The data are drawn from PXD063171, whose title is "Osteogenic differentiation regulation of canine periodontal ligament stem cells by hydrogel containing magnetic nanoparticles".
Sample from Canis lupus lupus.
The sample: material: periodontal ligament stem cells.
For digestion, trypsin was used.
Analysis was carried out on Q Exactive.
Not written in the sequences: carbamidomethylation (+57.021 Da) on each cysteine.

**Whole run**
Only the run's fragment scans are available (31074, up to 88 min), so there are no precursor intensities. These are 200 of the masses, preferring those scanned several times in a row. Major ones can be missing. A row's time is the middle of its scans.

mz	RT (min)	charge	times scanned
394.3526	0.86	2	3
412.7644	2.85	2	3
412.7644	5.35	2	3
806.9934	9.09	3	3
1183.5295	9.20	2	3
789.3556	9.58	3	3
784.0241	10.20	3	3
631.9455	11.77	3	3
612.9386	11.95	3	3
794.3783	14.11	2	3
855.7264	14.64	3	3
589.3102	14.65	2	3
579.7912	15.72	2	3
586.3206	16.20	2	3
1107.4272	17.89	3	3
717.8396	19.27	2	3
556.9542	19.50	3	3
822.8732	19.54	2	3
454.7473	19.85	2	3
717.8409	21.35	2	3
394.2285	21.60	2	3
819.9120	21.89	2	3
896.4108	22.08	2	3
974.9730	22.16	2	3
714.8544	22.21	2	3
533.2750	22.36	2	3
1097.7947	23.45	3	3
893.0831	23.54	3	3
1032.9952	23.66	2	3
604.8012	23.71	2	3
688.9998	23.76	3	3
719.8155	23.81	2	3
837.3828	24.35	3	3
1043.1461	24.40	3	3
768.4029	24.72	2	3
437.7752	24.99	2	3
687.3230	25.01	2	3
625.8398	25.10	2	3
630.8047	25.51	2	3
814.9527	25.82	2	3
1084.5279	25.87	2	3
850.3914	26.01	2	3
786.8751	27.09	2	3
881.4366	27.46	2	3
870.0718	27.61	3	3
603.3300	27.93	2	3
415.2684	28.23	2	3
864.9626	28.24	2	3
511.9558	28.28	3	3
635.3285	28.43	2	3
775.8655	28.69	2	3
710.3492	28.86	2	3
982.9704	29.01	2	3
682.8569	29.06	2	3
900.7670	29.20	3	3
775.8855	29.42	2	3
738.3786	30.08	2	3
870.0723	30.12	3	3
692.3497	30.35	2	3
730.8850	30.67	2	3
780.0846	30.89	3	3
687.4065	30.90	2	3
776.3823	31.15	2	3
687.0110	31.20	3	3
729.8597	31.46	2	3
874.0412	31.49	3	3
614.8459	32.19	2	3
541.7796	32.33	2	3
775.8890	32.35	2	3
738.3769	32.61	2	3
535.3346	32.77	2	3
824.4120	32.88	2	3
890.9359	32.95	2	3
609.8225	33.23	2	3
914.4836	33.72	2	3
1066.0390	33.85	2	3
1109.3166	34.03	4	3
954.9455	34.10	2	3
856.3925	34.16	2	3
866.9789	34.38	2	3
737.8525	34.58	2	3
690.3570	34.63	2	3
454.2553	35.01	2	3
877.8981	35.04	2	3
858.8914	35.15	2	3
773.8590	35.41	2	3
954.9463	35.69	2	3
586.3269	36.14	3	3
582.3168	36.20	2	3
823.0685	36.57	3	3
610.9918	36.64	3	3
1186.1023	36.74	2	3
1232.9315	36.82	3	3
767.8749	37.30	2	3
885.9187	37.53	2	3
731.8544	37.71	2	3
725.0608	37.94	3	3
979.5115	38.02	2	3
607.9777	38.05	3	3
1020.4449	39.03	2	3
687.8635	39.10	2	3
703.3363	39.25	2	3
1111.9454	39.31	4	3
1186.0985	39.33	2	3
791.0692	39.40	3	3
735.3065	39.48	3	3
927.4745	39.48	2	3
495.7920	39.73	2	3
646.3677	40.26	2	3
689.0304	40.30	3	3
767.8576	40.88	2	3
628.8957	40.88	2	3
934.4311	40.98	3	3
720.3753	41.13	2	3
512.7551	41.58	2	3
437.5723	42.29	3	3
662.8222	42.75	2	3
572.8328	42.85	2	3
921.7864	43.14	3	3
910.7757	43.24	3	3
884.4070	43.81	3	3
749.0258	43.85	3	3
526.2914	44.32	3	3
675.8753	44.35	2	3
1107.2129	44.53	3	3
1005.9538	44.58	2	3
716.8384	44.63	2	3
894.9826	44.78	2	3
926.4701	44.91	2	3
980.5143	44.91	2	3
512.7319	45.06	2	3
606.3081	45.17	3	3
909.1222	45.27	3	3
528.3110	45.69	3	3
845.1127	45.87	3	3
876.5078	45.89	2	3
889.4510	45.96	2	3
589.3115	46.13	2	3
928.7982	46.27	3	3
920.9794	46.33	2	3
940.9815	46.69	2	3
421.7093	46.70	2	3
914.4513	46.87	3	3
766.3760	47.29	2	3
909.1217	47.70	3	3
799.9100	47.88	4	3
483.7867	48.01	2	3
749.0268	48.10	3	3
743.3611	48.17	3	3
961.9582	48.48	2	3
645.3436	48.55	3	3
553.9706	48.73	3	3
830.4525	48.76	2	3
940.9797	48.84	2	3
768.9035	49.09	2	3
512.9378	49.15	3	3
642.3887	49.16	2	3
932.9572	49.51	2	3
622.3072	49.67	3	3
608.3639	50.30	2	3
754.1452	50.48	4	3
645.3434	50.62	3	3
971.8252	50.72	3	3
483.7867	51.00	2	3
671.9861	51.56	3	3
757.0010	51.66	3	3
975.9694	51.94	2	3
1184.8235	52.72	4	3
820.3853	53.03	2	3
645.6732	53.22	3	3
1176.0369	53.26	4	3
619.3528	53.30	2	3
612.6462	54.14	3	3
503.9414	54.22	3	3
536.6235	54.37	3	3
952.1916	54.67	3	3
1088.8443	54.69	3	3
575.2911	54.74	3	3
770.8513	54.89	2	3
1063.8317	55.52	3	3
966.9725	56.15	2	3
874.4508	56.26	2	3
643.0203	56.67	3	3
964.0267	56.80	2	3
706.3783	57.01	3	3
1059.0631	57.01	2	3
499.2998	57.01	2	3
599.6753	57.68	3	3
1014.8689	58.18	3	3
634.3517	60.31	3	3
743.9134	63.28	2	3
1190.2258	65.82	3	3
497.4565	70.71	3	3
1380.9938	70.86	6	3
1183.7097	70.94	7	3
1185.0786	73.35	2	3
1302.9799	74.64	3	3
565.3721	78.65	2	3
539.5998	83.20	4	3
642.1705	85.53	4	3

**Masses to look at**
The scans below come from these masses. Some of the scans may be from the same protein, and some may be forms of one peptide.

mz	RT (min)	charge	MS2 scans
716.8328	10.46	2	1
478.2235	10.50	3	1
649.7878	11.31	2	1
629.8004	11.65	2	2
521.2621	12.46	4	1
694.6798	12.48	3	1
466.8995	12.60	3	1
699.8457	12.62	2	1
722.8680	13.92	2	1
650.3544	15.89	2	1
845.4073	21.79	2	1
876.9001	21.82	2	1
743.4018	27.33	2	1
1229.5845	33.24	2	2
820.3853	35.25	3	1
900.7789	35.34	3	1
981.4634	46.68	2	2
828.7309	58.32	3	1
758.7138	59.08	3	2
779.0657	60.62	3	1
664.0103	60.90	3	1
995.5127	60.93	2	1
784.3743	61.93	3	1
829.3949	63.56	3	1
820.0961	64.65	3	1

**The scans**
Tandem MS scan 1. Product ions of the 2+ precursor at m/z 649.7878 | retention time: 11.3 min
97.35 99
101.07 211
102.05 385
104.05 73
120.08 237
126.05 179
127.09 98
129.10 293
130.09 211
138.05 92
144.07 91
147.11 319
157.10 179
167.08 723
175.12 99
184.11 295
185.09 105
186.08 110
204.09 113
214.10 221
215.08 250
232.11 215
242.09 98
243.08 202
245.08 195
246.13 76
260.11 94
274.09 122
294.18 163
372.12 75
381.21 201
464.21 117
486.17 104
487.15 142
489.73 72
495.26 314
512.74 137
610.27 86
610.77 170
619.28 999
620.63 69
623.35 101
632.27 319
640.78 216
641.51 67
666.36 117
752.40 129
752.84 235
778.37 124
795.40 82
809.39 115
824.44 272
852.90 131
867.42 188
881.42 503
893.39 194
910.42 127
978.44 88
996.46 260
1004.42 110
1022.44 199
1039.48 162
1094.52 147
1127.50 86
Interpretation: QMEDEK(+43.01)NSFK (confidence 90%)
Source protein: Myosin-9 (MYH9, Q258K2)
Assignments: 101.07 [a1], 102.05 [imm. E], 104.05 [imm. M], 120.08 [imm. F], 129.10 [y1-18], 130.09 [y1-17], 147.11 [y1], 232.11 [a2], 242.09 [b2-18], 243.08 [b2-17], 260.11 [b2], 294.18 [y2], 372.12 [b3-17], 381.21 [y3], 486.17 [b4-18], 487.15 [b4-17], 495.26 [y4], 640.78 [precursor-18^2], 666.36 [y5], 778.37 [y6-17], 795.40 [y6], 893.39 [y7-17], 910.42 [y7], 1022.44 [y8-17], 1039.48 [y8]

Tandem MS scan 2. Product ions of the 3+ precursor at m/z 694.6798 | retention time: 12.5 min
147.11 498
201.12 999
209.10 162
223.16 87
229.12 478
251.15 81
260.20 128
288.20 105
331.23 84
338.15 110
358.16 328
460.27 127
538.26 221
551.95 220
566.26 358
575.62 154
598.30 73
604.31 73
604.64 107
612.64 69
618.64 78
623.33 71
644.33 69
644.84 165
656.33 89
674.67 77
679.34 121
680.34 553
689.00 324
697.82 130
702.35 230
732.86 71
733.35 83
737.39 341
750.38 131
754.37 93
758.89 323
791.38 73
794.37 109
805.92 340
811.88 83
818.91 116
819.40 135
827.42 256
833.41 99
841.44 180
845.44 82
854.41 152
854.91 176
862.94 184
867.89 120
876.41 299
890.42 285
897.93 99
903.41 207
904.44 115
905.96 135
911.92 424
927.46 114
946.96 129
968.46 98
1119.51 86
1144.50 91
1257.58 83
Interpretation: DLEAHIDSANK(+43.01)NRDEAIK (confidence 85%) or other (confidence 15%)
Source protein: Myosin-9 (MYH9, Q258K2)
Assignments: 147.11 [y1], 201.12 [a2], 209.10 [int. AH], 223.16 [int. HI-28], 229.12 [b2], 251.15 [int. HI], 260.20 [y2], 331.23 [y3], 338.15 [int. EAH], 358.16 [b3], 460.27 [y4], 538.26 [a5], 566.26 [b5], 575.62 [y15^3], 618.64 [y16^3], 644.84 [y11^2], 656.33 [y17^3], 679.34 [b6], 689.00 [precursor-17^3], 702.35 [y12^2], 750.38 [y13-17^2], 754.37 [b13^2], 758.89 [y13^2], 794.37 [b7], 811.88 [b14^2], 818.91 [y14-17^2], 819.40 [y14-17^2 isotope], 827.42 [y14^2], 845.44 [y7], 862.94 [y15^2], 867.89 [b15-17^2], 876.41 [b15^2], 903.41 [b16-17^2], 911.92 [b16^2], 927.46 [y16^2], 968.46 [b17^2]

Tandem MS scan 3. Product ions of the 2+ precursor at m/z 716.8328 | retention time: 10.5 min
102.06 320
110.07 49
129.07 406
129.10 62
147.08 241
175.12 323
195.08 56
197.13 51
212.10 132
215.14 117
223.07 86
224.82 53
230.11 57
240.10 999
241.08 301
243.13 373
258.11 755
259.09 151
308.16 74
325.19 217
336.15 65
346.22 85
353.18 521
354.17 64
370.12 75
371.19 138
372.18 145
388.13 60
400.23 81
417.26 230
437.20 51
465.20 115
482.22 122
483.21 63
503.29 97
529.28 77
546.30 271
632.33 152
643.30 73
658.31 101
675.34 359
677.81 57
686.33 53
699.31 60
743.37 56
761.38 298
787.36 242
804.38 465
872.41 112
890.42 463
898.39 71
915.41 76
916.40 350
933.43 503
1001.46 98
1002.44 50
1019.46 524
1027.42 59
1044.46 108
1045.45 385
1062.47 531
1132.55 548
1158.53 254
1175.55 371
Interpretation: EQLEEEEEAK(+43.01)R (confidence 90%)
Source protein: Myosin-9 (MYH9, Q258K2)
Assignments: 102.06 [a1], 175.12 [y1], 215.14 [int. LE-28], 230.11 [a2], 240.10 [b2-18], 241.08 [b2-17], 243.13 [int. LE], 258.11 [b2], 259.09 [int. EE], 346.22 [y2], 353.18 [b3-18], 354.17 [b3-17], 370.12 [int. EEE-18], 371.19 [b3], 372.18 [int. LEE], 388.13 [int. EEE], 400.23 [y3-17], 417.26 [y3], 482.22 [b4-18], 483.21 [b4-17], 529.28 [y4-17], 546.30 [y4], 643.30 [y10-18^2], 658.31 [y5-17], 675.34 [y5], 787.36 [y6-17], 804.38 [y6], 915.41 [y7-18], 916.40 [y7-17], 933.43 [y7], 1044.46 [y8-18], 1045.45 [y8-17], 1062.47 [y8], 1158.53 [y9-17], 1175.55 [y9]

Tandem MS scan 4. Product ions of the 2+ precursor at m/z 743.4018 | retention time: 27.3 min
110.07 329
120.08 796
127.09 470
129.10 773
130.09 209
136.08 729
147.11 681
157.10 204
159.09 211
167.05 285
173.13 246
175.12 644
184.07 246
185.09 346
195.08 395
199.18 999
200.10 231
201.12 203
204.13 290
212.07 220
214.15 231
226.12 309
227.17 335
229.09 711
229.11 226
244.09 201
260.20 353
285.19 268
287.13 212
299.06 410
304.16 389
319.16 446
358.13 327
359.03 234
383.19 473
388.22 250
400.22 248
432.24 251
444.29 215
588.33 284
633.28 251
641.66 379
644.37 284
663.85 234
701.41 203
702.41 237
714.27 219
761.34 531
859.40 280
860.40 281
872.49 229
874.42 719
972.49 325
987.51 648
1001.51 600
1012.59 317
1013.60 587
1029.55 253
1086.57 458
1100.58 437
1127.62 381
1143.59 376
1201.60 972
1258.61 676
Interpretation: LK(+43.01)DVLLQVDDER (confidence 55%) or (+43.01)-LKDVLLQVDDER (confidence 35%)
These differ only in where the modification sits.
Source protein: Myosin-9 (MYH9, Q258K2)
Assignments for the first candidate: 175.12 [y1], 285.19 [b2], 287.13 [y2-17], 304.16 [y2], 383.19 [b3-17], 400.22 [b3], 633.28 [y5], 761.34 [y6], 874.42 [y7], 987.51 [y8], 1086.57 [y9], 1201.60 [y10]

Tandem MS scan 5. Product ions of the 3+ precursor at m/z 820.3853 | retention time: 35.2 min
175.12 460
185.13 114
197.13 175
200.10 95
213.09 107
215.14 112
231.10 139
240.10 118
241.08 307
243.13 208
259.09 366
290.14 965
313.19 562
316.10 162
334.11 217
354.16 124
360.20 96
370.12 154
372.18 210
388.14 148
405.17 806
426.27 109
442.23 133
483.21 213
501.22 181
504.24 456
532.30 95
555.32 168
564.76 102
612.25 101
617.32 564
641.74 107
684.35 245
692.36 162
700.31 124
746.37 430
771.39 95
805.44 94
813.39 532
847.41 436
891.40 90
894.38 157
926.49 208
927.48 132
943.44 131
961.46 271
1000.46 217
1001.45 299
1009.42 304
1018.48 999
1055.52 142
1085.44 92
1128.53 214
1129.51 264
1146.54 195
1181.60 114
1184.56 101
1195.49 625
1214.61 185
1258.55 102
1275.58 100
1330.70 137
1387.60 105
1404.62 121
Interpretation: IAQLEEELEEEQGNTELVN(+0.98)DR (confidence 99%)
Source protein: Myosin-9 (MYH9, Q258K2)
Assignments: 175.12 [y1], 185.13 [b2], 200.10 [int. AQ], 213.09 [int. TE-18], 215.14 [int. LE-28], 231.10 [int. TE], 241.08 [int. EE-18], 243.13 [int. LE], 259.09 [int. EE], 290.14 [y2], 313.19 [b3], 354.16 [int. LEE-18], 370.12 [int. EEE-18], 372.18 [int. LEE], 388.14 [int. EEE], 405.17 [y3], 426.27 [b4], 442.23 [int. AQLE], 501.22 [int. LEEE], 504.24 [y4], 555.32 [b5], 564.76 [y10-18^2], 617.32 [y5], 684.35 [b6], 746.37 [y6], 813.39 [b7], 847.41 [y7], 926.49 [b8], 943.44 [y8-18], 961.46 [y8], 1000.46 [y9-18], 1001.45 [y9-17], 1018.48 [y9], 1055.52 [b9], 1128.53 [y10-18], 1129.51 [y10-17], 1146.54 [y10], 1184.56 [b10], 1258.55 [y11-17], 1275.58 [y11], 1387.60 [y12-17], 1404.62 [y12]

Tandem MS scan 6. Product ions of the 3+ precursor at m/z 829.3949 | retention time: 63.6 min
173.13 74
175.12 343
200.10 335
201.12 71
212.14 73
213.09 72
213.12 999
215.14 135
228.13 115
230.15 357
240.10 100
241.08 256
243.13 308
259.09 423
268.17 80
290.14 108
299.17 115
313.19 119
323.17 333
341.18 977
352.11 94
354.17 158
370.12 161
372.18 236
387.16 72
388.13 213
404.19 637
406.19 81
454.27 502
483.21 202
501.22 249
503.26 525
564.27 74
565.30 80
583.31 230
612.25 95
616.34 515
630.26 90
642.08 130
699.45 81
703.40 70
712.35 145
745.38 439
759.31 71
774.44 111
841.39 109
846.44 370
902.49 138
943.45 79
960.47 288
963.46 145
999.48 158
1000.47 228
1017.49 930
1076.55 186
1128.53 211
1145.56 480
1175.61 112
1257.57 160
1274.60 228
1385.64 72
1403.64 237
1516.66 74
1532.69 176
Interpretation: (+27.99)-IAQLEEELEEEQGNTELVNDR (confidence 85%) or other (confidence 15%)
Source protein: Myosin-9 (MYH9, Q258K2)
Assignments: 175.12 [y1], 200.10 [int. AQ], 213.12 [b2], 215.14 [int. LE-28], 241.08 [int. EE-18], 243.13 [int. LE], 259.09 [int. EE], 290.14 [y2], 313.19 [a3], 323.17 [b3-18], 341.18 [b3], 354.17 [int. LEE-18], 370.12 [int. EEE-18], 372.18 [int. LEE], 388.13 [int. EEE], 404.19 [y3], 454.27 [b4], 501.22 [int. LEEE], 503.26 [y4], 564.27 [y10-18^2], 565.30 [b5-18], 583.31 [b5], 616.34 [y5], 712.35 [b6], 745.38 [y6], 841.39 [b7], 846.44 [y7], 943.45 [y8-17], 960.47 [y8], 999.48 [y9-18], 1000.47 [y9-17], 1017.49 [y9], 1128.53 [y10-17], 1145.56 [y10], 1257.57 [y11-17], 1274.60 [y11], 1403.64 [y12], 1532.69 [y13]

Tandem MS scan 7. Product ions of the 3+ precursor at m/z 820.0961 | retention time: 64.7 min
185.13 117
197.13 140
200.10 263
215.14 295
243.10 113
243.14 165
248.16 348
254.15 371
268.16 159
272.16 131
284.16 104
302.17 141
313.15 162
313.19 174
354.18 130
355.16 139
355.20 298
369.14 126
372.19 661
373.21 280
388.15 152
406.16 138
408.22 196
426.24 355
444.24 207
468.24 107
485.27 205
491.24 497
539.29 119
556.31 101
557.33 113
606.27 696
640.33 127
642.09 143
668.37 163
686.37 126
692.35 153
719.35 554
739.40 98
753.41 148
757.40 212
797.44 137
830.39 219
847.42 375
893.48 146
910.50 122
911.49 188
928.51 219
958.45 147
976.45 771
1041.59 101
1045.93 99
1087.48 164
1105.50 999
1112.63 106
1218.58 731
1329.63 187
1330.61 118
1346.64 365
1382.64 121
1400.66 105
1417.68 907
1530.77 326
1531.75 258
Interpretation: unknown

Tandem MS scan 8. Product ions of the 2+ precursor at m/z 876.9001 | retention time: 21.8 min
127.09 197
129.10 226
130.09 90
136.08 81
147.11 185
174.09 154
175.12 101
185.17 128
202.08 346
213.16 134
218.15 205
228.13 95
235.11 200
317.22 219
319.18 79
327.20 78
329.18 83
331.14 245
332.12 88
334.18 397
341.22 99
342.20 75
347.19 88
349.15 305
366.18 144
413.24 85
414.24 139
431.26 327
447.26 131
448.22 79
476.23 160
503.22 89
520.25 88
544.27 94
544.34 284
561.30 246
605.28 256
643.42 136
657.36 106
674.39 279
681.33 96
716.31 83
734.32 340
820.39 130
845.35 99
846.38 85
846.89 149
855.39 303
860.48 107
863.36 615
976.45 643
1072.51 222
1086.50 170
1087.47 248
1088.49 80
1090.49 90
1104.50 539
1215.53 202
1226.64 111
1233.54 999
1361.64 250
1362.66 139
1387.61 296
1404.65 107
Interpretation: NSFK(+43.01)EQLEEEEEAK (confidence 90%)
Source protein: Myosin-9 (MYH9, Q258K2)
Assignments: 129.10 [y1-18], 130.09 [y1-17], 147.11 [y1], 174.09 [a2], 202.08 [b2], 218.15 [y2], 235.11 [int. SF], 319.18 [int. FK(+43.01)], 329.18 [y3-18], 331.14 [b3-18], 332.12 [b3-17], 347.19 [y3], 349.15 [b3], 448.22 [int. FK(+43.01)E], 476.23 [y4], 503.22 [b4-17], 520.25 [b4], 605.28 [y5], 716.31 [y6-18], 734.32 [y6], 845.35 [y7-18], 863.36 [y7], 976.45 [y8], 1086.50 [y9-18], 1087.47 [y9-17], 1104.50 [y9], 1215.53 [y10-18], 1233.54 [y10], 1387.61 [y11-17], 1404.65 [y11]

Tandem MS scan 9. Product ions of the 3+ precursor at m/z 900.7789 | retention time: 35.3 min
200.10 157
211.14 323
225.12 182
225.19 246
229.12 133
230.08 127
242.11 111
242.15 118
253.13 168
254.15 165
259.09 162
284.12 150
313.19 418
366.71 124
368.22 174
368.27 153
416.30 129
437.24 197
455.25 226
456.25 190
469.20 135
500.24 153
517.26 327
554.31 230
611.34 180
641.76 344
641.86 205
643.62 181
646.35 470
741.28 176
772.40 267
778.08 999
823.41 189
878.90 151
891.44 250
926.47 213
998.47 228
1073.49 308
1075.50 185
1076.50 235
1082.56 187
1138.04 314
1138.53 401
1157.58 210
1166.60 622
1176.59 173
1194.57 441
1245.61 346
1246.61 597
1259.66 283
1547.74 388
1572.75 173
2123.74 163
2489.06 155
Compared with scan 5, this peptide measures about 241.18 Da heavier. Recurring here: scan 5's b3 and b8. Shifted by that mass: that scan's y1 to 416.30 (y3 here), y3 to 646.35 (y5 here), y9 to 1259.66 (y11 here).
Interpretation: IAQLEEELEEEQGNTELVN(+0.98)DRLK (confidence 80%) or other (confidence 20%)
Source protein: Myosin-9 (MYH9, Q258K2), if the peptide is right
Assignments: 313.19 [b3], 416.30 [y3], 500.24 [int. QLEE], 646.35 [y5], 823.41 [y14^2], 926.47 [b8], 1138.04 [y19^2], 1194.57 [y20^2], 1259.66 [y11]

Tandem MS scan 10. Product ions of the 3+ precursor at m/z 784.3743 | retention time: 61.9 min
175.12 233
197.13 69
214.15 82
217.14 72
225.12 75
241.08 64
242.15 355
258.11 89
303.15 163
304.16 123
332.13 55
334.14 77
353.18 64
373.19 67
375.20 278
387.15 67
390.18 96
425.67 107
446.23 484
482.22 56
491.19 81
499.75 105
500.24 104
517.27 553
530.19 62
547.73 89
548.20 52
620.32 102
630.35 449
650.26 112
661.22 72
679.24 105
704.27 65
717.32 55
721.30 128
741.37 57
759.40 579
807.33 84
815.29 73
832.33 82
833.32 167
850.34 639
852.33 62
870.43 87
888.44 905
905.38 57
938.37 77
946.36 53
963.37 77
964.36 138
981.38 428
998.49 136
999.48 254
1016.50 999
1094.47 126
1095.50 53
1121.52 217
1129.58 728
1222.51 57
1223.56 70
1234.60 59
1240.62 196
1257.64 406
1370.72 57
Interpretation: MK(+43.01)SMEAEMIQLQEELAAAER (confidence 60%) or (+43.01)-MKSMEAEMIQLQEELAAAER (confidence 25%)
These differ only in where the modification sits.
Source protein: Myosin-9 (MYH9, Q258K2)
Assignments for the first candidate: 175.12 [y1], 214.15 [int. IQ-28], 242.15 [int. IQ], 258.11 [int. QE], 303.15 [b2], 304.16 [y2], 332.13 [int. MEA], 375.20 [y3], 387.15 [int. QEE], 390.18 [b3], 425.67 [b7^2], 446.23 [y4], 491.19 [b8^2], 499.75 [y9-18^2], 500.24 [y5-17], 517.27 [y5], 547.73 [b9^2], 620.32 [y11-18^2], 630.35 [y6], 650.26 [b5], 704.27 [b6-17], 721.30 [b6], 759.40 [y7], 832.33 [b7-18], 833.32 [b7-17], 850.34 [b7], 870.43 [y8-18], 888.44 [y8], 963.37 [b8-18], 964.36 [b8-17], 981.38 [b8], 998.49 [y9-18], 999.48 [y9-17], 1016.50 [y9], 1129.58 [y10], 1222.51 [b10], 1240.62 [y11-17], 1257.64 [y11], 1370.72 [y12]

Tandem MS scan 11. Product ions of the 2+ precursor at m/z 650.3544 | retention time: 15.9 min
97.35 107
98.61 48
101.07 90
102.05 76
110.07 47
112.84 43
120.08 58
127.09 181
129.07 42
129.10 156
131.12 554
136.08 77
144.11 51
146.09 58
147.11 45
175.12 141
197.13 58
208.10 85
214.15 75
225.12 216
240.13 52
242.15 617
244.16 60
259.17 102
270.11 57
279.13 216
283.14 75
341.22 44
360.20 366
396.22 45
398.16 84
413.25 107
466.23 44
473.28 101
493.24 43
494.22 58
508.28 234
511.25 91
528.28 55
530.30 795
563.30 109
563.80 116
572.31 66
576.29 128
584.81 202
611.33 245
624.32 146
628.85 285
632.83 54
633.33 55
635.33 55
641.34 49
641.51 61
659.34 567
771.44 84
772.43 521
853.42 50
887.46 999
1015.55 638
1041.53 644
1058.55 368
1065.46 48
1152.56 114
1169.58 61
Interpretation: LQK(+43.01)DLEGLGQR (confidence 90%)
Source protein: Myosin-9 (MYH9, Q258K2)
Assignments: 101.07 [imm. Q], 102.05 [imm. E], 175.12 [y1], 214.15 [a2], 225.12 [b2-17], 242.15 [b2], 360.20 [y3], 396.22 [b3-17], 413.25 [b3], 473.28 [y4], 511.25 [b4-17], 528.28 [b4], 530.30 [y5], 563.30 [b10^2], 584.81 [y10-18^2], 659.34 [y6], 772.43 [y7], 887.46 [y8], 1041.53 [y9-17], 1058.55 [y9], 1169.58 [y10-17]

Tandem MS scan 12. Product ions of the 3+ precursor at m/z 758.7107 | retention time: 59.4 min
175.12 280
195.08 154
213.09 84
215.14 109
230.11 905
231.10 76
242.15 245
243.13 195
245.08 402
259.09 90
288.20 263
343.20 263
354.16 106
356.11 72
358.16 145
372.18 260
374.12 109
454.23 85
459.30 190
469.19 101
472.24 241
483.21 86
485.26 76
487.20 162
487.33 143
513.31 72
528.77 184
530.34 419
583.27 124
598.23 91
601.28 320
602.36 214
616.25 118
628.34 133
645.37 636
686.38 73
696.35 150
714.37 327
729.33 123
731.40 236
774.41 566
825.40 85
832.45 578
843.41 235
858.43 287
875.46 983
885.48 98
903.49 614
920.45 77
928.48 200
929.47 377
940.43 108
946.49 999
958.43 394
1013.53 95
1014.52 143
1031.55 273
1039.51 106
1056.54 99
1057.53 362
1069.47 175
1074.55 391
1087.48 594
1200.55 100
Interpretation: TQLEELEDELQATEDAK(+43.01)LR (confidence 90%)
Source protein: Myosin-9 (MYH9, Q258K2)
Assignments: 175.12 [y1], 213.09 [b2-17], 215.14 [int. LE-28], 230.11 [b2], 231.10 [int. TE], 242.15 [int. QL], 243.13 [int. LE], 245.08 [int. ED], 259.09 [int. EE], 288.20 [y2], 343.20 [b3], 354.16 [int. LEE-18], 356.11 [int. EDE-18], 358.16 [int. LED], 372.18 [int. LEE], 374.12 [int. EDE], 454.23 [b4-18], 459.30 [y3], 472.24 [b4], 485.26 [int. LEEL], 487.20 [int. ELED], 513.31 [y4-17], 528.77 [y9-18^2], 530.34 [y4], 583.27 [b5-18], 601.28 [b5], 628.34 [y5-17], 645.37 [y5], 696.35 [b6-18], 714.37 [b6], 774.41 [y6], 825.40 [b7-18], 843.41 [b7], 858.43 [y7-17], 875.46 [y7], 928.48 [y8-18], 929.47 [y8-17], 940.43 [b8-18], 946.49 [y8], 958.43 [b8], 1056.54 [y9-18], 1057.53 [y9-17], 1069.47 [b9-18], 1074.55 [y9], 1087.48 [b9], 1200.55 [b10]

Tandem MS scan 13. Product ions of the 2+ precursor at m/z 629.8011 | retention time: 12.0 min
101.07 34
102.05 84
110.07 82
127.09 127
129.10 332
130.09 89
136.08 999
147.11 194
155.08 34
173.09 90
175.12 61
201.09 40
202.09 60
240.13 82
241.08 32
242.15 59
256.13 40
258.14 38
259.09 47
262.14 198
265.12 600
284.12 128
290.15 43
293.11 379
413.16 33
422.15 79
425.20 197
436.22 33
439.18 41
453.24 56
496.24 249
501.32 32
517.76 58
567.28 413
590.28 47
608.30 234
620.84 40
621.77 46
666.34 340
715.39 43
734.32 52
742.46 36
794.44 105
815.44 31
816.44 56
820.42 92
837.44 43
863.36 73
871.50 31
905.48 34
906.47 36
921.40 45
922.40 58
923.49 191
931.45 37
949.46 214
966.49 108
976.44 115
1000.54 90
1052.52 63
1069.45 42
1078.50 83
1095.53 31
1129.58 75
Interpretation: YEEK(+43.01)VAAYDK (confidence 90%)
Source protein: Myosin-9 (MYH9, Q258K2)
Assignments: 102.05 [imm. E], 129.10 [y1-18], 130.09 [y1-17], 136.08 [imm. Y], 147.11 [y1], 241.08 [int. EE-18], 242.15 [int. VAA], 259.09 [int. EE], 262.14 [y2], 265.12 [a2], 293.11 [b2], 422.15 [b3], 425.20 [y3], 496.24 [y4], 567.28 [y5], 666.34 [y6], 820.42 [y7-17], 837.44 [y7], 949.46 [y8-17], 966.49 [y8], 1078.50 [y9-17], 1095.53 [y9]

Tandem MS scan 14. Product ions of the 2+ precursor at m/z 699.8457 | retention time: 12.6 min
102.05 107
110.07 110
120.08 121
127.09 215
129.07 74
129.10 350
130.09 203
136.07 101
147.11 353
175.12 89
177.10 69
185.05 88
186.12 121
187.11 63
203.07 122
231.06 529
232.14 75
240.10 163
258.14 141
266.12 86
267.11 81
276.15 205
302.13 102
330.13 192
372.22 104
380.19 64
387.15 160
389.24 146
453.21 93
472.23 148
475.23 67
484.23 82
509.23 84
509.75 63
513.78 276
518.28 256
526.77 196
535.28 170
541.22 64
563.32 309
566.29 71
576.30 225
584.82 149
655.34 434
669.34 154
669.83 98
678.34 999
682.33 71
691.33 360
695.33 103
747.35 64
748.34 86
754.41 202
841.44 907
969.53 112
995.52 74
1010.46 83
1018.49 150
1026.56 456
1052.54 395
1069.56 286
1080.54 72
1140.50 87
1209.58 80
Interpretation: DDVGK(+43.01)SVHELEK (confidence 90%)
Source protein: Myosin-9 (MYH9, Q258K2)
Assignments: 102.05 [imm. E], 110.07 [imm. H], 129.10 [y1-18], 130.09 [y1-17], 147.11 [y1], 187.11 [int. SV], 203.07 [a2], 231.06 [b2], 258.14 [y2-18], 267.11 [int. HE], 276.15 [y2], 302.13 [a3], 330.13 [b3], 380.19 [int. HEL], 387.15 [b4], 389.24 [y3], 518.28 [y4], 526.77 [y9-17^2], 535.28 [y9^2], 576.30 [y10-17^2], 584.82 [y10^2], 655.34 [y5], 691.33 [precursor-17^2], 754.41 [y6], 841.44 [y7], 995.52 [y8-17], 1010.46 [b9], 1052.54 [y9-17], 1069.56 [y9]

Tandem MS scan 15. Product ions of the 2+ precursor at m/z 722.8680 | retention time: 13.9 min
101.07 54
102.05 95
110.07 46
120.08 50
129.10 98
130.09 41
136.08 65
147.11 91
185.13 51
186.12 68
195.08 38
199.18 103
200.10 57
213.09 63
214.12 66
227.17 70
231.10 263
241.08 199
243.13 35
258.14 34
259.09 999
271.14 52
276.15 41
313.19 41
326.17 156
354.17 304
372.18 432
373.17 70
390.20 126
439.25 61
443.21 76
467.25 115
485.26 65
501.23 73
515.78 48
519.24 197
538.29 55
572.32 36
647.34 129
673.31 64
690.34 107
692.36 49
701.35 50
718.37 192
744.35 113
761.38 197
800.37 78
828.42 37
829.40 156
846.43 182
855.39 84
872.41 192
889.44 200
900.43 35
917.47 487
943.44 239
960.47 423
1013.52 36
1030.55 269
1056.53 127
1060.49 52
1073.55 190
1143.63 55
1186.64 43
Interpretation: EEILAQAK(+43.01)ENEK (confidence 90%)
Source protein: Myosin-9 (MYH9, Q258K2)
Assignments: 101.07 [imm. Q], 102.05 [a1], 129.10 [y1-18], 130.09 [y1-17], 147.11 [y1], 185.13 [int. LA], 199.18 [int. IL-28], 200.10 [int. AQ], 227.17 [int. IL], 231.10 [a2], 241.08 [b2-18], 243.13 [int. EI], 258.14 [y2-18], 259.09 [b2], 271.14 [int. AQA], 276.15 [y2], 313.19 [int. LAQ], 354.17 [b3-18], 372.18 [b3], 373.17 [y3-17], 390.20 [y3], 467.25 [b4-18], 485.26 [b4], 501.23 [y4-18], 519.24 [y4], 538.29 [b5-18], 673.31 [y5-17], 690.34 [y5], 744.35 [y6-17], 761.38 [y6], 872.41 [y7-17], 889.44 [y7], 943.44 [y8-17], 960.47 [y8], 1056.53 [y9-17], 1073.55 [y9], 1186.64 [y10]

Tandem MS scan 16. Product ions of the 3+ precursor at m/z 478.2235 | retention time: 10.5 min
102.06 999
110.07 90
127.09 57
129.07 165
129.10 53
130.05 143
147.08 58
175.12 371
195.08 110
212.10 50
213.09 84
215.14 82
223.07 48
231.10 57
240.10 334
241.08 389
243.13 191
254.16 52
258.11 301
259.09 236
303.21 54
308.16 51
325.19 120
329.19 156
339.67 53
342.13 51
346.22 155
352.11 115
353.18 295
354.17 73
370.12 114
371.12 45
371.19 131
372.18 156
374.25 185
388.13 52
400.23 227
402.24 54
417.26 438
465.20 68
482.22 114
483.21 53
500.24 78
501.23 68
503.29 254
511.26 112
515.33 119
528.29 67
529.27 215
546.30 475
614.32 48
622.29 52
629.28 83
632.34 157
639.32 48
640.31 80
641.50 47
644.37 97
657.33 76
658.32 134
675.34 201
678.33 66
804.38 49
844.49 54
Same neutral mass as scan 3, in a different charge state and at about the same time. Recurring here: scan 3's b2, b3, y1, y2, y3, y4, y5 and y6.
Interpretation: EQLEEEEEAK(+43.01)R (confidence 90%)
Source protein: Myosin-9 (MYH9, Q258K2)
Assignments: 102.06 [a1], 175.12 [y1], 215.14 [int. LE-28], 231.10 [int. EE-28], 240.10 [b2-18], 241.08 [b2-17], 243.13 [int. LE], 258.11 [b2], 259.09 [int. EE], 329.19 [y2-17], 346.22 [y2], 353.18 [b3-18], 354.17 [b3-17], 370.12 [int. EEE-18], 371.19 [b3], 372.18 [int. LEE], 388.13 [int. EEE], 400.23 [y3-17], 417.26 [y3], 482.22 [b4-18], 483.21 [b4-17], 500.24 [b4], 501.23 [int. EEAK(+43.01)], 528.29 [y4-18], 529.27 [y4-17], 546.30 [y4], 629.28 [b5], 657.33 [y5-18], 658.32 [y5-17], 675.34 [y5], 804.38 [y6]

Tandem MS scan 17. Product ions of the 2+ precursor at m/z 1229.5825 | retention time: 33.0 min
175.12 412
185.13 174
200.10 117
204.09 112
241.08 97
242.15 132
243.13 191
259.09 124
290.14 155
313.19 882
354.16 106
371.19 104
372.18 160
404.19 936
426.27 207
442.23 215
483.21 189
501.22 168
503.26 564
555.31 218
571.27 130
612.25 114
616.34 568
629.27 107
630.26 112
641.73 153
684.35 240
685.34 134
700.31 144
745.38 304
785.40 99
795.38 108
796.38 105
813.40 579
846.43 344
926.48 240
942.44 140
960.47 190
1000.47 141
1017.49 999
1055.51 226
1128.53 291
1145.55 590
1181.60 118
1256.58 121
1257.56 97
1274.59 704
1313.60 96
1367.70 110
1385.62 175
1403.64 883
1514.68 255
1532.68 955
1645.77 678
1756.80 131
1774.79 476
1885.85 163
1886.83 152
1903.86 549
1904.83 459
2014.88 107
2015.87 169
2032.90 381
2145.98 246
Against scan 5, this peptide measures about 0.98 Da lighter. Recurring here: that scan's b4, b5, b6, b7, b8, b9, y1 and y2. Moved by the same mass: scan 5's y3 to 404.19, y4 to 503.26, y5 to 616.34, y6 to 745.38, y7 to 846.43.
Interpretation: IAQLEEELEEEQGNTELVNDR (confidence 99%)
Source protein: Myosin-9 (MYH9, Q258K2)
Assignments: 175.12 [y1], 185.13 [b2], 200.10 [int. AQ], 241.08 [int. EE-18], 242.15 [int. QL], 243.13 [int. LE], 259.09 [int. EE], 290.14 [y2], 313.19 [b3], 354.16 [int. LEE-18], 371.19 [int. QLE], 372.18 [int. LEE], 404.19 [y3], 426.27 [b4], 442.23 [int. AQLE], 501.22 [int. LEEE], 503.26 [y4], 555.31 [b5], 616.34 [y5], 684.35 [b6], 745.38 [y6], 785.40 [a7], 795.38 [b7-18], 796.38 [b7-17], 813.40 [b7], 846.43 [y7], 926.48 [b8], 960.47 [y8], 1000.47 [y9-17], 1017.49 [y9], 1055.51 [b9], 1128.53 [y10-17], 1145.55 [y10], 1256.58 [y11-18], 1257.56 [y11-17], 1274.59 [y11], 1313.60 [b11], 1385.62 [y12-18], 1403.64 [y12], 1514.68 [y13-18], 1532.68 [y13], 1645.77 [y14], 1756.80 [y15-18], 1774.79 [y15], 1885.85 [y16-18], 1886.83 [y16-17], 1903.86 [y16], 2014.88 [y17-18], 2015.87 [y17-17], 2032.90 [y17], 2145.98 [y18]

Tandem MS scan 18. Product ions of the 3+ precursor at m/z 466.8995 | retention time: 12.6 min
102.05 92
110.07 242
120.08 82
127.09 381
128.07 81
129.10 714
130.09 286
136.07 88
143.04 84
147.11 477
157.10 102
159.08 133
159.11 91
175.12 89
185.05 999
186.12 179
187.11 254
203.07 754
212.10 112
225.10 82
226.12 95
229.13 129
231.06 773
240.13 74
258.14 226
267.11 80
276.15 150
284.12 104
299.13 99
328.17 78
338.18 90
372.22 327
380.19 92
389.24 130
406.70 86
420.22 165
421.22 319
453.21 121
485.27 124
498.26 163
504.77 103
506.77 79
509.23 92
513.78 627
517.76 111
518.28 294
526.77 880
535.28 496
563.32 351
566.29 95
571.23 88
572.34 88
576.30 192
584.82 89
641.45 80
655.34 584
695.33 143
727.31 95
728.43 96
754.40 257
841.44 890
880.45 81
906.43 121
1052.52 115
The same neutral mass as scan 14, in a different charge state and at about the same time. The peaks in common include that scan's y2, y3, y4, y5, y6, y7, y9^2 and y10^2.
Interpretation: DDVGK(+43.01)SVHELEK (confidence 90%)
Source protein: Myosin-9 (MYH9, Q258K2)
Assignments: 102.05 [imm. E], 110.07 [imm. H], 129.10 [y1-18], 130.09 [y1-17], 147.11 [y1], 157.10 [int. VG], 159.11 [int. SV-28], 187.11 [int. SV], 203.07 [a2], 229.13 [int. GK(+43.01)], 231.06 [b2], 258.14 [y2-18], 267.11 [int. HE], 276.15 [y2], 328.17 [y5^2], 380.19 [int. HEL], 389.24 [y3], 421.22 [y7^2], 453.21 [int. SVHE], 498.26 [y8-17^2], 506.77 [y8^2], 509.23 [int. HELE], 518.28 [y4], 526.77 [y9-17^2], 535.28 [y9^2], 576.30 [y10-17^2], 584.82 [y10^2], 655.34 [y5], 754.40 [y6], 841.44 [y7], 1052.52 [y9-17]

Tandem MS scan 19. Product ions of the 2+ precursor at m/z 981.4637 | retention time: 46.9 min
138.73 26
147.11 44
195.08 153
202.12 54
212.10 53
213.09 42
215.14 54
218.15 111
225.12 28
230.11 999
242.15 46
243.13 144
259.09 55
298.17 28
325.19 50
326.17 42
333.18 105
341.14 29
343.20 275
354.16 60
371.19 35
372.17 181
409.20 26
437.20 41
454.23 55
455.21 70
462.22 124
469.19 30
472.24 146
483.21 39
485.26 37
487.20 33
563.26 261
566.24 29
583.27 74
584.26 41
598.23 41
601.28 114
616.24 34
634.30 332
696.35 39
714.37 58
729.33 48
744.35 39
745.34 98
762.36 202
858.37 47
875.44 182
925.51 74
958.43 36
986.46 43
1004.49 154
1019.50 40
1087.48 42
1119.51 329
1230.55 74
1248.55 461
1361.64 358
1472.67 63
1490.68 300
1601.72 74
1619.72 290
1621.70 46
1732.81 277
Compared with scan 12, this peptide measures about 312.20 Da lighter. The peaks in common include that scan's b2, b3, b4, b5, b6, b8 and b9. Moved by the same mass: that scan's y4 to 218.15 (y2 here), y5 to 333.18 (y3 here), y6 to 462.22 (y4 here), y7 to 563.26 (y5 here), y8 to 634.30 (y6 here).
Interpretation: TQLEELEDELQATEDAK (confidence 99%)
Source protein: Myosin-9 (MYH9, Q258K2)
Assignments: 147.11 [y1], 202.12 [a2], 212.10 [b2-18], 213.09 [b2-17], 215.14 [int. LE-28], 218.15 [y2], 225.12 [int. LE-18], 230.11 [b2], 242.15 [int. QL], 243.13 [int. LE], 259.09 [int. EE], 325.19 [b3-18], 326.17 [b3-17], 333.18 [y3], 343.20 [b3], 354.16 [int. LEE-18], 371.19 [int. QLE], 372.17 [int. LEE], 454.23 [b4-18], 455.21 [b4-17], 462.22 [y4], 472.24 [b4], 485.26 [int. LEEL], 487.20 [int. ELED], 563.26 [y5], 583.27 [b5-18], 584.26 [b5-17], 601.28 [b5], 634.30 [y6], 696.35 [b6-18], 714.37 [b6], 744.35 [y7-18], 745.34 [y7-17], 762.36 [y7], 875.44 [y8], 958.43 [b8], 1004.49 [y9], 1087.48 [b9], 1119.51 [y10], 1230.55 [y11-18], 1248.55 [y11], 1361.64 [y12], 1472.67 [y13-18], 1490.68 [y13], 1601.72 [y14-18], 1619.72 [y14], 1732.81 [y15]

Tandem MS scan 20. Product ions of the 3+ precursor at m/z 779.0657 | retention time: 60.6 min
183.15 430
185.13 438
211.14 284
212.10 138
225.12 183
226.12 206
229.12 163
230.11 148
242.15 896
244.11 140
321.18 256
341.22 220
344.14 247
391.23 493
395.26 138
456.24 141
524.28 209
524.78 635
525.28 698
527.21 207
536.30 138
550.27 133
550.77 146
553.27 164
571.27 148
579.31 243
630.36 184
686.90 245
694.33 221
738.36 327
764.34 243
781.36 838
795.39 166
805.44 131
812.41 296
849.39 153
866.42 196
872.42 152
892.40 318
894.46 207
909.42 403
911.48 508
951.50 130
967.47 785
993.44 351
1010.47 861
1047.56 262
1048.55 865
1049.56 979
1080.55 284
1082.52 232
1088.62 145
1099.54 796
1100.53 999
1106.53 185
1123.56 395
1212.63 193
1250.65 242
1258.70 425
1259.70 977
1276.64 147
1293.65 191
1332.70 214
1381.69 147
Interpretation: LQVELDNVMGLLTQSDSK(+43.01)SSK (confidence 90%)
Source protein: Myosin-9 (MYH9, Q258K2)
Assignments: 225.12 [b2-17], 242.15 [b2], 321.18 [y3], 341.22 [b3], 579.31 [y5], 694.33 [y6], 764.34 [y7-17], 781.36 [y7], 795.39 [b7-17], 812.41 [b7], 892.40 [y8-17], 894.46 [b8-17], 909.42 [y8], 911.48 [b8], 993.44 [y9-17], 1010.47 [y9], 1099.54 [b10], 1106.53 [y10-17], 1123.56 [y10], 1212.63 [b11], 1276.64 [y12-17], 1293.65 [y12]

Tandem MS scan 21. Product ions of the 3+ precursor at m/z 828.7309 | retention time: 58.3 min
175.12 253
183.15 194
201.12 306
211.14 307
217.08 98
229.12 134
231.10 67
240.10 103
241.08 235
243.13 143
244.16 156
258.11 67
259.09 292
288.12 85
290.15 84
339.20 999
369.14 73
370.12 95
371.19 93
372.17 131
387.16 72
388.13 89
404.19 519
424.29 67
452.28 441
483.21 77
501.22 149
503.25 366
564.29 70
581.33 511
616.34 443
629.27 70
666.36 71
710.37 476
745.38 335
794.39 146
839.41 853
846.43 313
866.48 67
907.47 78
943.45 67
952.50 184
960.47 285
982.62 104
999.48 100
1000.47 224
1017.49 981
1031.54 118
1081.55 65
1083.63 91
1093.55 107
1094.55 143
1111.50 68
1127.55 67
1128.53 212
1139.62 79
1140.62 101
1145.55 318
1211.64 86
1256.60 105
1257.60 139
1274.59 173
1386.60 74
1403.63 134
Compared with scan 17, the neutral mass is about 26.02 Da heavier. Shared peaks include scan 17's y5, y6, y7, y8, y9, y10, y11 and y12. Shifted by that mass: that scan's b2 to 211.14, b3 to 339.20, b4 to 452.28, b5 to 581.33, b6 to 710.37.
Interpretation: (+26.02)-IAQLEEELEEEQGNTELVNDR (confidence 90%)
Source protein: Myosin-9 (MYH9, Q258K2)
Assignments: 175.12 [y1], 183.15 [a2], 211.14 [b2], 231.10 [int. TE], 240.10 [int. EQ-18], 241.08 [int. EE-18], 243.13 [int. LE], 258.11 [int. EQ], 259.09 [int. EE], 290.15 [y2], 339.20 [b3], 370.12 [int. EEE-18], 371.19 [int. QLE], 372.17 [int. LEE], 387.16 [y3-17], 388.13 [int. EEE], 404.19 [y3], 424.29 [a4], 452.28 [b4], 501.22 [int. LEEE], 503.25 [y4], 581.33 [b5], 616.34 [y5], 710.37 [b6], 745.38 [y6], 839.41 [b7], 846.43 [y7], 943.45 [y8-17], 952.50 [b8], 960.47 [y8], 999.48 [y9-18], 1000.47 [y9-17], 1017.49 [y9], 1127.55 [y10-18], 1128.53 [y10-17], 1145.55 [y10], 1274.59 [y11], 1386.60 [y12-17], 1403.63 [y12]

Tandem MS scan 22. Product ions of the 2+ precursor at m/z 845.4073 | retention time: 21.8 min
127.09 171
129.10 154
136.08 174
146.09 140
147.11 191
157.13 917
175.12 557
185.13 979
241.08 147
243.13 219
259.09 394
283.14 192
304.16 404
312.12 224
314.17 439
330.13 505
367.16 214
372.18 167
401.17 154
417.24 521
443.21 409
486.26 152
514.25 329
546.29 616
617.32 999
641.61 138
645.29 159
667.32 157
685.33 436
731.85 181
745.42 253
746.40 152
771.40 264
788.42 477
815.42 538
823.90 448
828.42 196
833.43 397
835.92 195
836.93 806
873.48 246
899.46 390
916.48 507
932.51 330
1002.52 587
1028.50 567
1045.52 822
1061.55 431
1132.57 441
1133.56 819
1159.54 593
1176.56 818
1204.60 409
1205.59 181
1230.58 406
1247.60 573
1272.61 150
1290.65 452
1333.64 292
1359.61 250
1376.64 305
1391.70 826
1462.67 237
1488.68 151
Interpretation: ALEEAMEQK(+43.01)AELER (confidence 90%)
Source protein: Myosin-9 (MYH9, Q258K2)
Assignments: 157.13 [a2], 175.12 [y1], 185.13 [b2], 241.08 [int. EE-18], 243.13 [int. LE], 259.09 [int. EE], 304.16 [y2], 312.12 [int. EEA-18], 314.17 [b3], 330.13 [int. EEA], 372.18 [int. LEE], 417.24 [y3], 443.21 [b4], 486.26 [a5], 514.25 [b5], 546.29 [y4], 617.32 [y5], 645.29 [b6], 771.40 [y6-17], 788.42 [y6], 899.46 [y7-17], 916.48 [y7], 1028.50 [y8-17], 1045.52 [y8], 1159.54 [y9-17], 1176.56 [y9], 1230.58 [y10-17], 1247.60 [y10], 1359.61 [y11-17], 1376.64 [y11]

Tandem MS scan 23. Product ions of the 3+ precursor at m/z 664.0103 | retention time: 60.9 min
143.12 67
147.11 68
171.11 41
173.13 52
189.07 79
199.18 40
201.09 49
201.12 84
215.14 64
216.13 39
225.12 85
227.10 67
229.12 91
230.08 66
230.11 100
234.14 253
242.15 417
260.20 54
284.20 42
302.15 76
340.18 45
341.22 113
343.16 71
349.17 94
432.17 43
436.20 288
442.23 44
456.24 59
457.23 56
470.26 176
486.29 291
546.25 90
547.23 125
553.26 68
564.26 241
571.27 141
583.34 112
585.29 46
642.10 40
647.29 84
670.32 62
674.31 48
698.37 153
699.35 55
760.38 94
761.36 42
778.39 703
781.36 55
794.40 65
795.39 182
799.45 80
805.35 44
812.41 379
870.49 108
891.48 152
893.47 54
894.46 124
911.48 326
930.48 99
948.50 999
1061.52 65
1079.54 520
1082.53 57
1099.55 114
Compared with scan 20, the neutral mass is about 345.17 Da lighter. The peaks in common include scan 20's b2, b3, b7, b8 and b10. Moved by the same mass: that scan's y5 to 234.14 (y2 here), y6 to 349.17 (y3 here), y7 to 436.20 (y4 here), y8 to 564.26 (y5 here), y10 to 778.39 (y7 here).
Interpretation: LQVELDNVMGLLTQSDSK (confidence 99%)
Source protein: Myosin-9 (MYH9, Q258K2)
Assignments: 143.12 [int. GL-28], 147.11 [y1], 171.11 [int. GL], 189.07 [int. MG], 201.12 [int. VE-28], 215.14 [int. LT], 216.13 [y2-18], 225.12 [b2-17], 229.12 [int. VE], 230.08 [int. DN], 230.11 [int. TQ], 234.14 [y2], 242.15 [b2], 284.20 [int. GLL], 302.15 [int. MGL], 341.22 [b3], 343.16 [int. LDN], 349.17 [y3], 432.17 [int. TQSD], 436.20 [y4], 457.23 [int. VELD], 470.26 [b4], 546.25 [y5-18], 547.23 [y5-17], 564.26 [y5], 583.34 [b5], 647.29 [y6-18], 698.37 [b6], 760.38 [y7-18], 761.36 [y7-17], 778.39 [y7], 794.40 [b7-18], 795.39 [b7-17], 812.41 [b7], 891.48 [y8], 893.47 [b8-18], 894.46 [b8-17], 911.48 [b8], 930.48 [y9-18], 948.50 [y9], 1061.52 [y10-18], 1079.54 [y10], 1099.55 [b10]

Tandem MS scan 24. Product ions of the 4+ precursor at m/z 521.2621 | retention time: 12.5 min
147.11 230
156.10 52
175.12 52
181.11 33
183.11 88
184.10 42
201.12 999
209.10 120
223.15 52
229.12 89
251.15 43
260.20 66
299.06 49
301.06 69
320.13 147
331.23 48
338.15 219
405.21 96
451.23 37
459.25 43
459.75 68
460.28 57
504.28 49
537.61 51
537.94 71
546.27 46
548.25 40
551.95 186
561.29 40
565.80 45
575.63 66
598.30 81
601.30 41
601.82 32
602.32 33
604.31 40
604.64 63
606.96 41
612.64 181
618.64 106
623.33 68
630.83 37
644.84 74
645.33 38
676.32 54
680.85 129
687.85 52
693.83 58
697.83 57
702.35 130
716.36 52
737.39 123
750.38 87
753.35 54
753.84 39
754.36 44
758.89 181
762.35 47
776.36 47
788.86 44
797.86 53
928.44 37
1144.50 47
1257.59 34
The same neutral mass as scan 2, in a different charge state and at about the same time. The peaks in common include scan 2's y2, y3, y4, y11^2, y12^2, y13^2, y15^3 and y16^3.
Interpretation: DLEAHIDSANK(+43.01)NRDEAIK (confidence 75%) or other (confidence 25%)
Source protein: Myosin-9 (MYH9, Q258K2), if the peptide is right
Assignments: 147.11 [y1], 181.11 [int. AH-28], 201.12 [a2], 209.10 [int. AH], 223.15 [int. HI-28], 229.12 [b2], 251.15 [int. HI], 260.20 [y2], 320.13 [int. EAH-18], 331.23 [y3], 338.15 [int. EAH], 451.23 [int. LEAH], 460.28 [y4], 548.25 [b5-18], 551.95 [y14^3], 565.80 [y9^2], 575.63 [y15^3], 618.64 [y16^3], 644.84 [y11^2], 676.32 [b12^2], 693.83 [y12-17^2], 702.35 [y12^2], 750.38 [y13-17^2], 754.36 [b13^2], 758.89 [y13^2], 776.36 [b7-18]

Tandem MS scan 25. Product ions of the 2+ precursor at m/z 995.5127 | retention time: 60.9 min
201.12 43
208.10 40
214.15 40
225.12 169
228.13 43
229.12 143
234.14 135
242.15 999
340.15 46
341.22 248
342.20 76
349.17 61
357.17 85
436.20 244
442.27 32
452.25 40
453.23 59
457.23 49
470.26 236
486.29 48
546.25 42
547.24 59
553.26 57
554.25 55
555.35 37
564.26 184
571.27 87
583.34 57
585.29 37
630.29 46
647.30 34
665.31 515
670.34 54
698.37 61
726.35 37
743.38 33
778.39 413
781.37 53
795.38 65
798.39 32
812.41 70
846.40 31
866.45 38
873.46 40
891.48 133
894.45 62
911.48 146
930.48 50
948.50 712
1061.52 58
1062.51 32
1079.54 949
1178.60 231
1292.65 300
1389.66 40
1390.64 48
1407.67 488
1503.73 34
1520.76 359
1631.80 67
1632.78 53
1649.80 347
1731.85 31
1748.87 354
The same neutral mass as scan 23, in a different charge state and at about the same time. Recurring here: that scan's y2, y3, y4, y5, y7, y8, y9 and y10.
Interpretation: LQVELDNVMGLLTQSDSK (confidence 99%)
Source protein: Myosin-9 (MYH9, Q258K2)
Assignments: 201.12 [int. VE-28], 214.15 [a2], 225.12 [b2-17], 228.13 [int. QV], 229.12 [int. VE], 234.14 [y2], 242.15 [b2], 341.22 [b3], 342.20 [int. VEL], 349.17 [y3], 357.17 [int. QVE], 436.20 [y4], 442.27 [a4], 452.25 [b4-18], 453.23 [b4-17], 457.23 [int. VELD], 470.26 [b4], 546.25 [y5-18], 547.24 [y5-17], 555.35 [a5], 564.26 [y5], 583.34 [b5], 647.30 [y6-18], 665.31 [y6], 698.37 [b6], 778.39 [y7], 795.38 [b7-17], 812.41 [b7], 873.46 [y8-18], 891.48 [y8], 894.45 [b8-17], 911.48 [b8], 930.48 [y9-18], 948.50 [y9], 1061.52 [y10-18], 1062.51 [y10-17], 1079.54 [y10], 1178.60 [y11], 1292.65 [y12], 1389.66 [y13-18], 1390.64 [y13-17], 1407.67 [y13], 1503.73 [y14-17], 1520.76 [y14], 1631.80 [y15-18], 1632.78 [y15-17], 1649.80 [y15], 1731.85 [y16-17], 1748.87 [y16]

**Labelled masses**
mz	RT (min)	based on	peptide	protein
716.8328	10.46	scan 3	EQLEEEEEAK(+43.01)R	MYH9
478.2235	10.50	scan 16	EQLEEEEEAK(+43.01)R	MYH9
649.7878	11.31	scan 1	QMEDEK(+43.01)NSFK	MYH9
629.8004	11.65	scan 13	YEEK(+43.01)VAAYDK	MYH9
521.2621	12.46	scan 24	DLEAHIDSANK(+43.01)NRDEAIK (uncertain)	MYH9, if the peptide is right
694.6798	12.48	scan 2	DLEAHIDSANK(+43.01)NRDEAIK	MYH9
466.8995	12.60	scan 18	DDVGK(+43.01)SVHELEK	MYH9
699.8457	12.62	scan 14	DDVGK(+43.01)SVHELEK	MYH9
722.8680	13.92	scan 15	EEILAQAK(+43.01)ENEK	MYH9
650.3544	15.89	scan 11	LQK(+43.01)DLEGLGQR	MYH9
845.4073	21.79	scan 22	ALEEAMEQK(+43.01)AELER	MYH9
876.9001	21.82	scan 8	NSFK(+43.01)EQLEEEEEAK	MYH9
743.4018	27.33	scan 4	LK(+43.01)DVLLQVDDER (site uncertain)	MYH9
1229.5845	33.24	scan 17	IAQLEEELEEEQGNTELVNDR	MYH9
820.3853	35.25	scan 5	IAQLEEELEEEQGNTELVN(+0.98)DR	MYH9
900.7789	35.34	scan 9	IAQLEEELEEEQGNTELVN(+0.98)DRLK (uncertain)	MYH9, if the peptide is right
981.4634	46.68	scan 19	TQLEELEDELQATEDAK	MYH9
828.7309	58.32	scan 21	(+26.02)-IAQLEEELEEEQGNTELVNDR	MYH9
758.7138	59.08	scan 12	TQLEELEDELQATEDAK(+43.01)LR	MYH9
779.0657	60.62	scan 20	LQVELDNVMGLLTQSDSK(+43.01)SSK	MYH9
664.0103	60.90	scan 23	LQVELDNVMGLLTQSDSK	MYH9
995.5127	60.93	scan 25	LQVELDNVMGLLTQSDSK	MYH9
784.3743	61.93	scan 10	MK(+43.01)SMEAEMIQLQEELAAAER (site uncertain)	MYH9
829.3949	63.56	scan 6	(+27.99)-IAQLEEELEEEQGNTELVNDR	MYH9
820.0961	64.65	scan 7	unknown	-

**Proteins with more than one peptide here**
- Scans 1, 2, 3, 4, 5, 6, 8, 10, 11, 12, 13, 14, 15, 16, 17, 18, 19, 20, 21, 22, 23 and 25: 16 peptides of Myosin-9 (MYH9, Q258K2). These scans cover residues 1278-1298, 1333-1353, 1390-1410, 1484-1497, 1514-1525, 1539-1557, 1621-1638, 1662-1673, 1675-1694, 1731-1751 and 1844-1855 of its 1960 residues. Scans 9 and 24 may belong here too.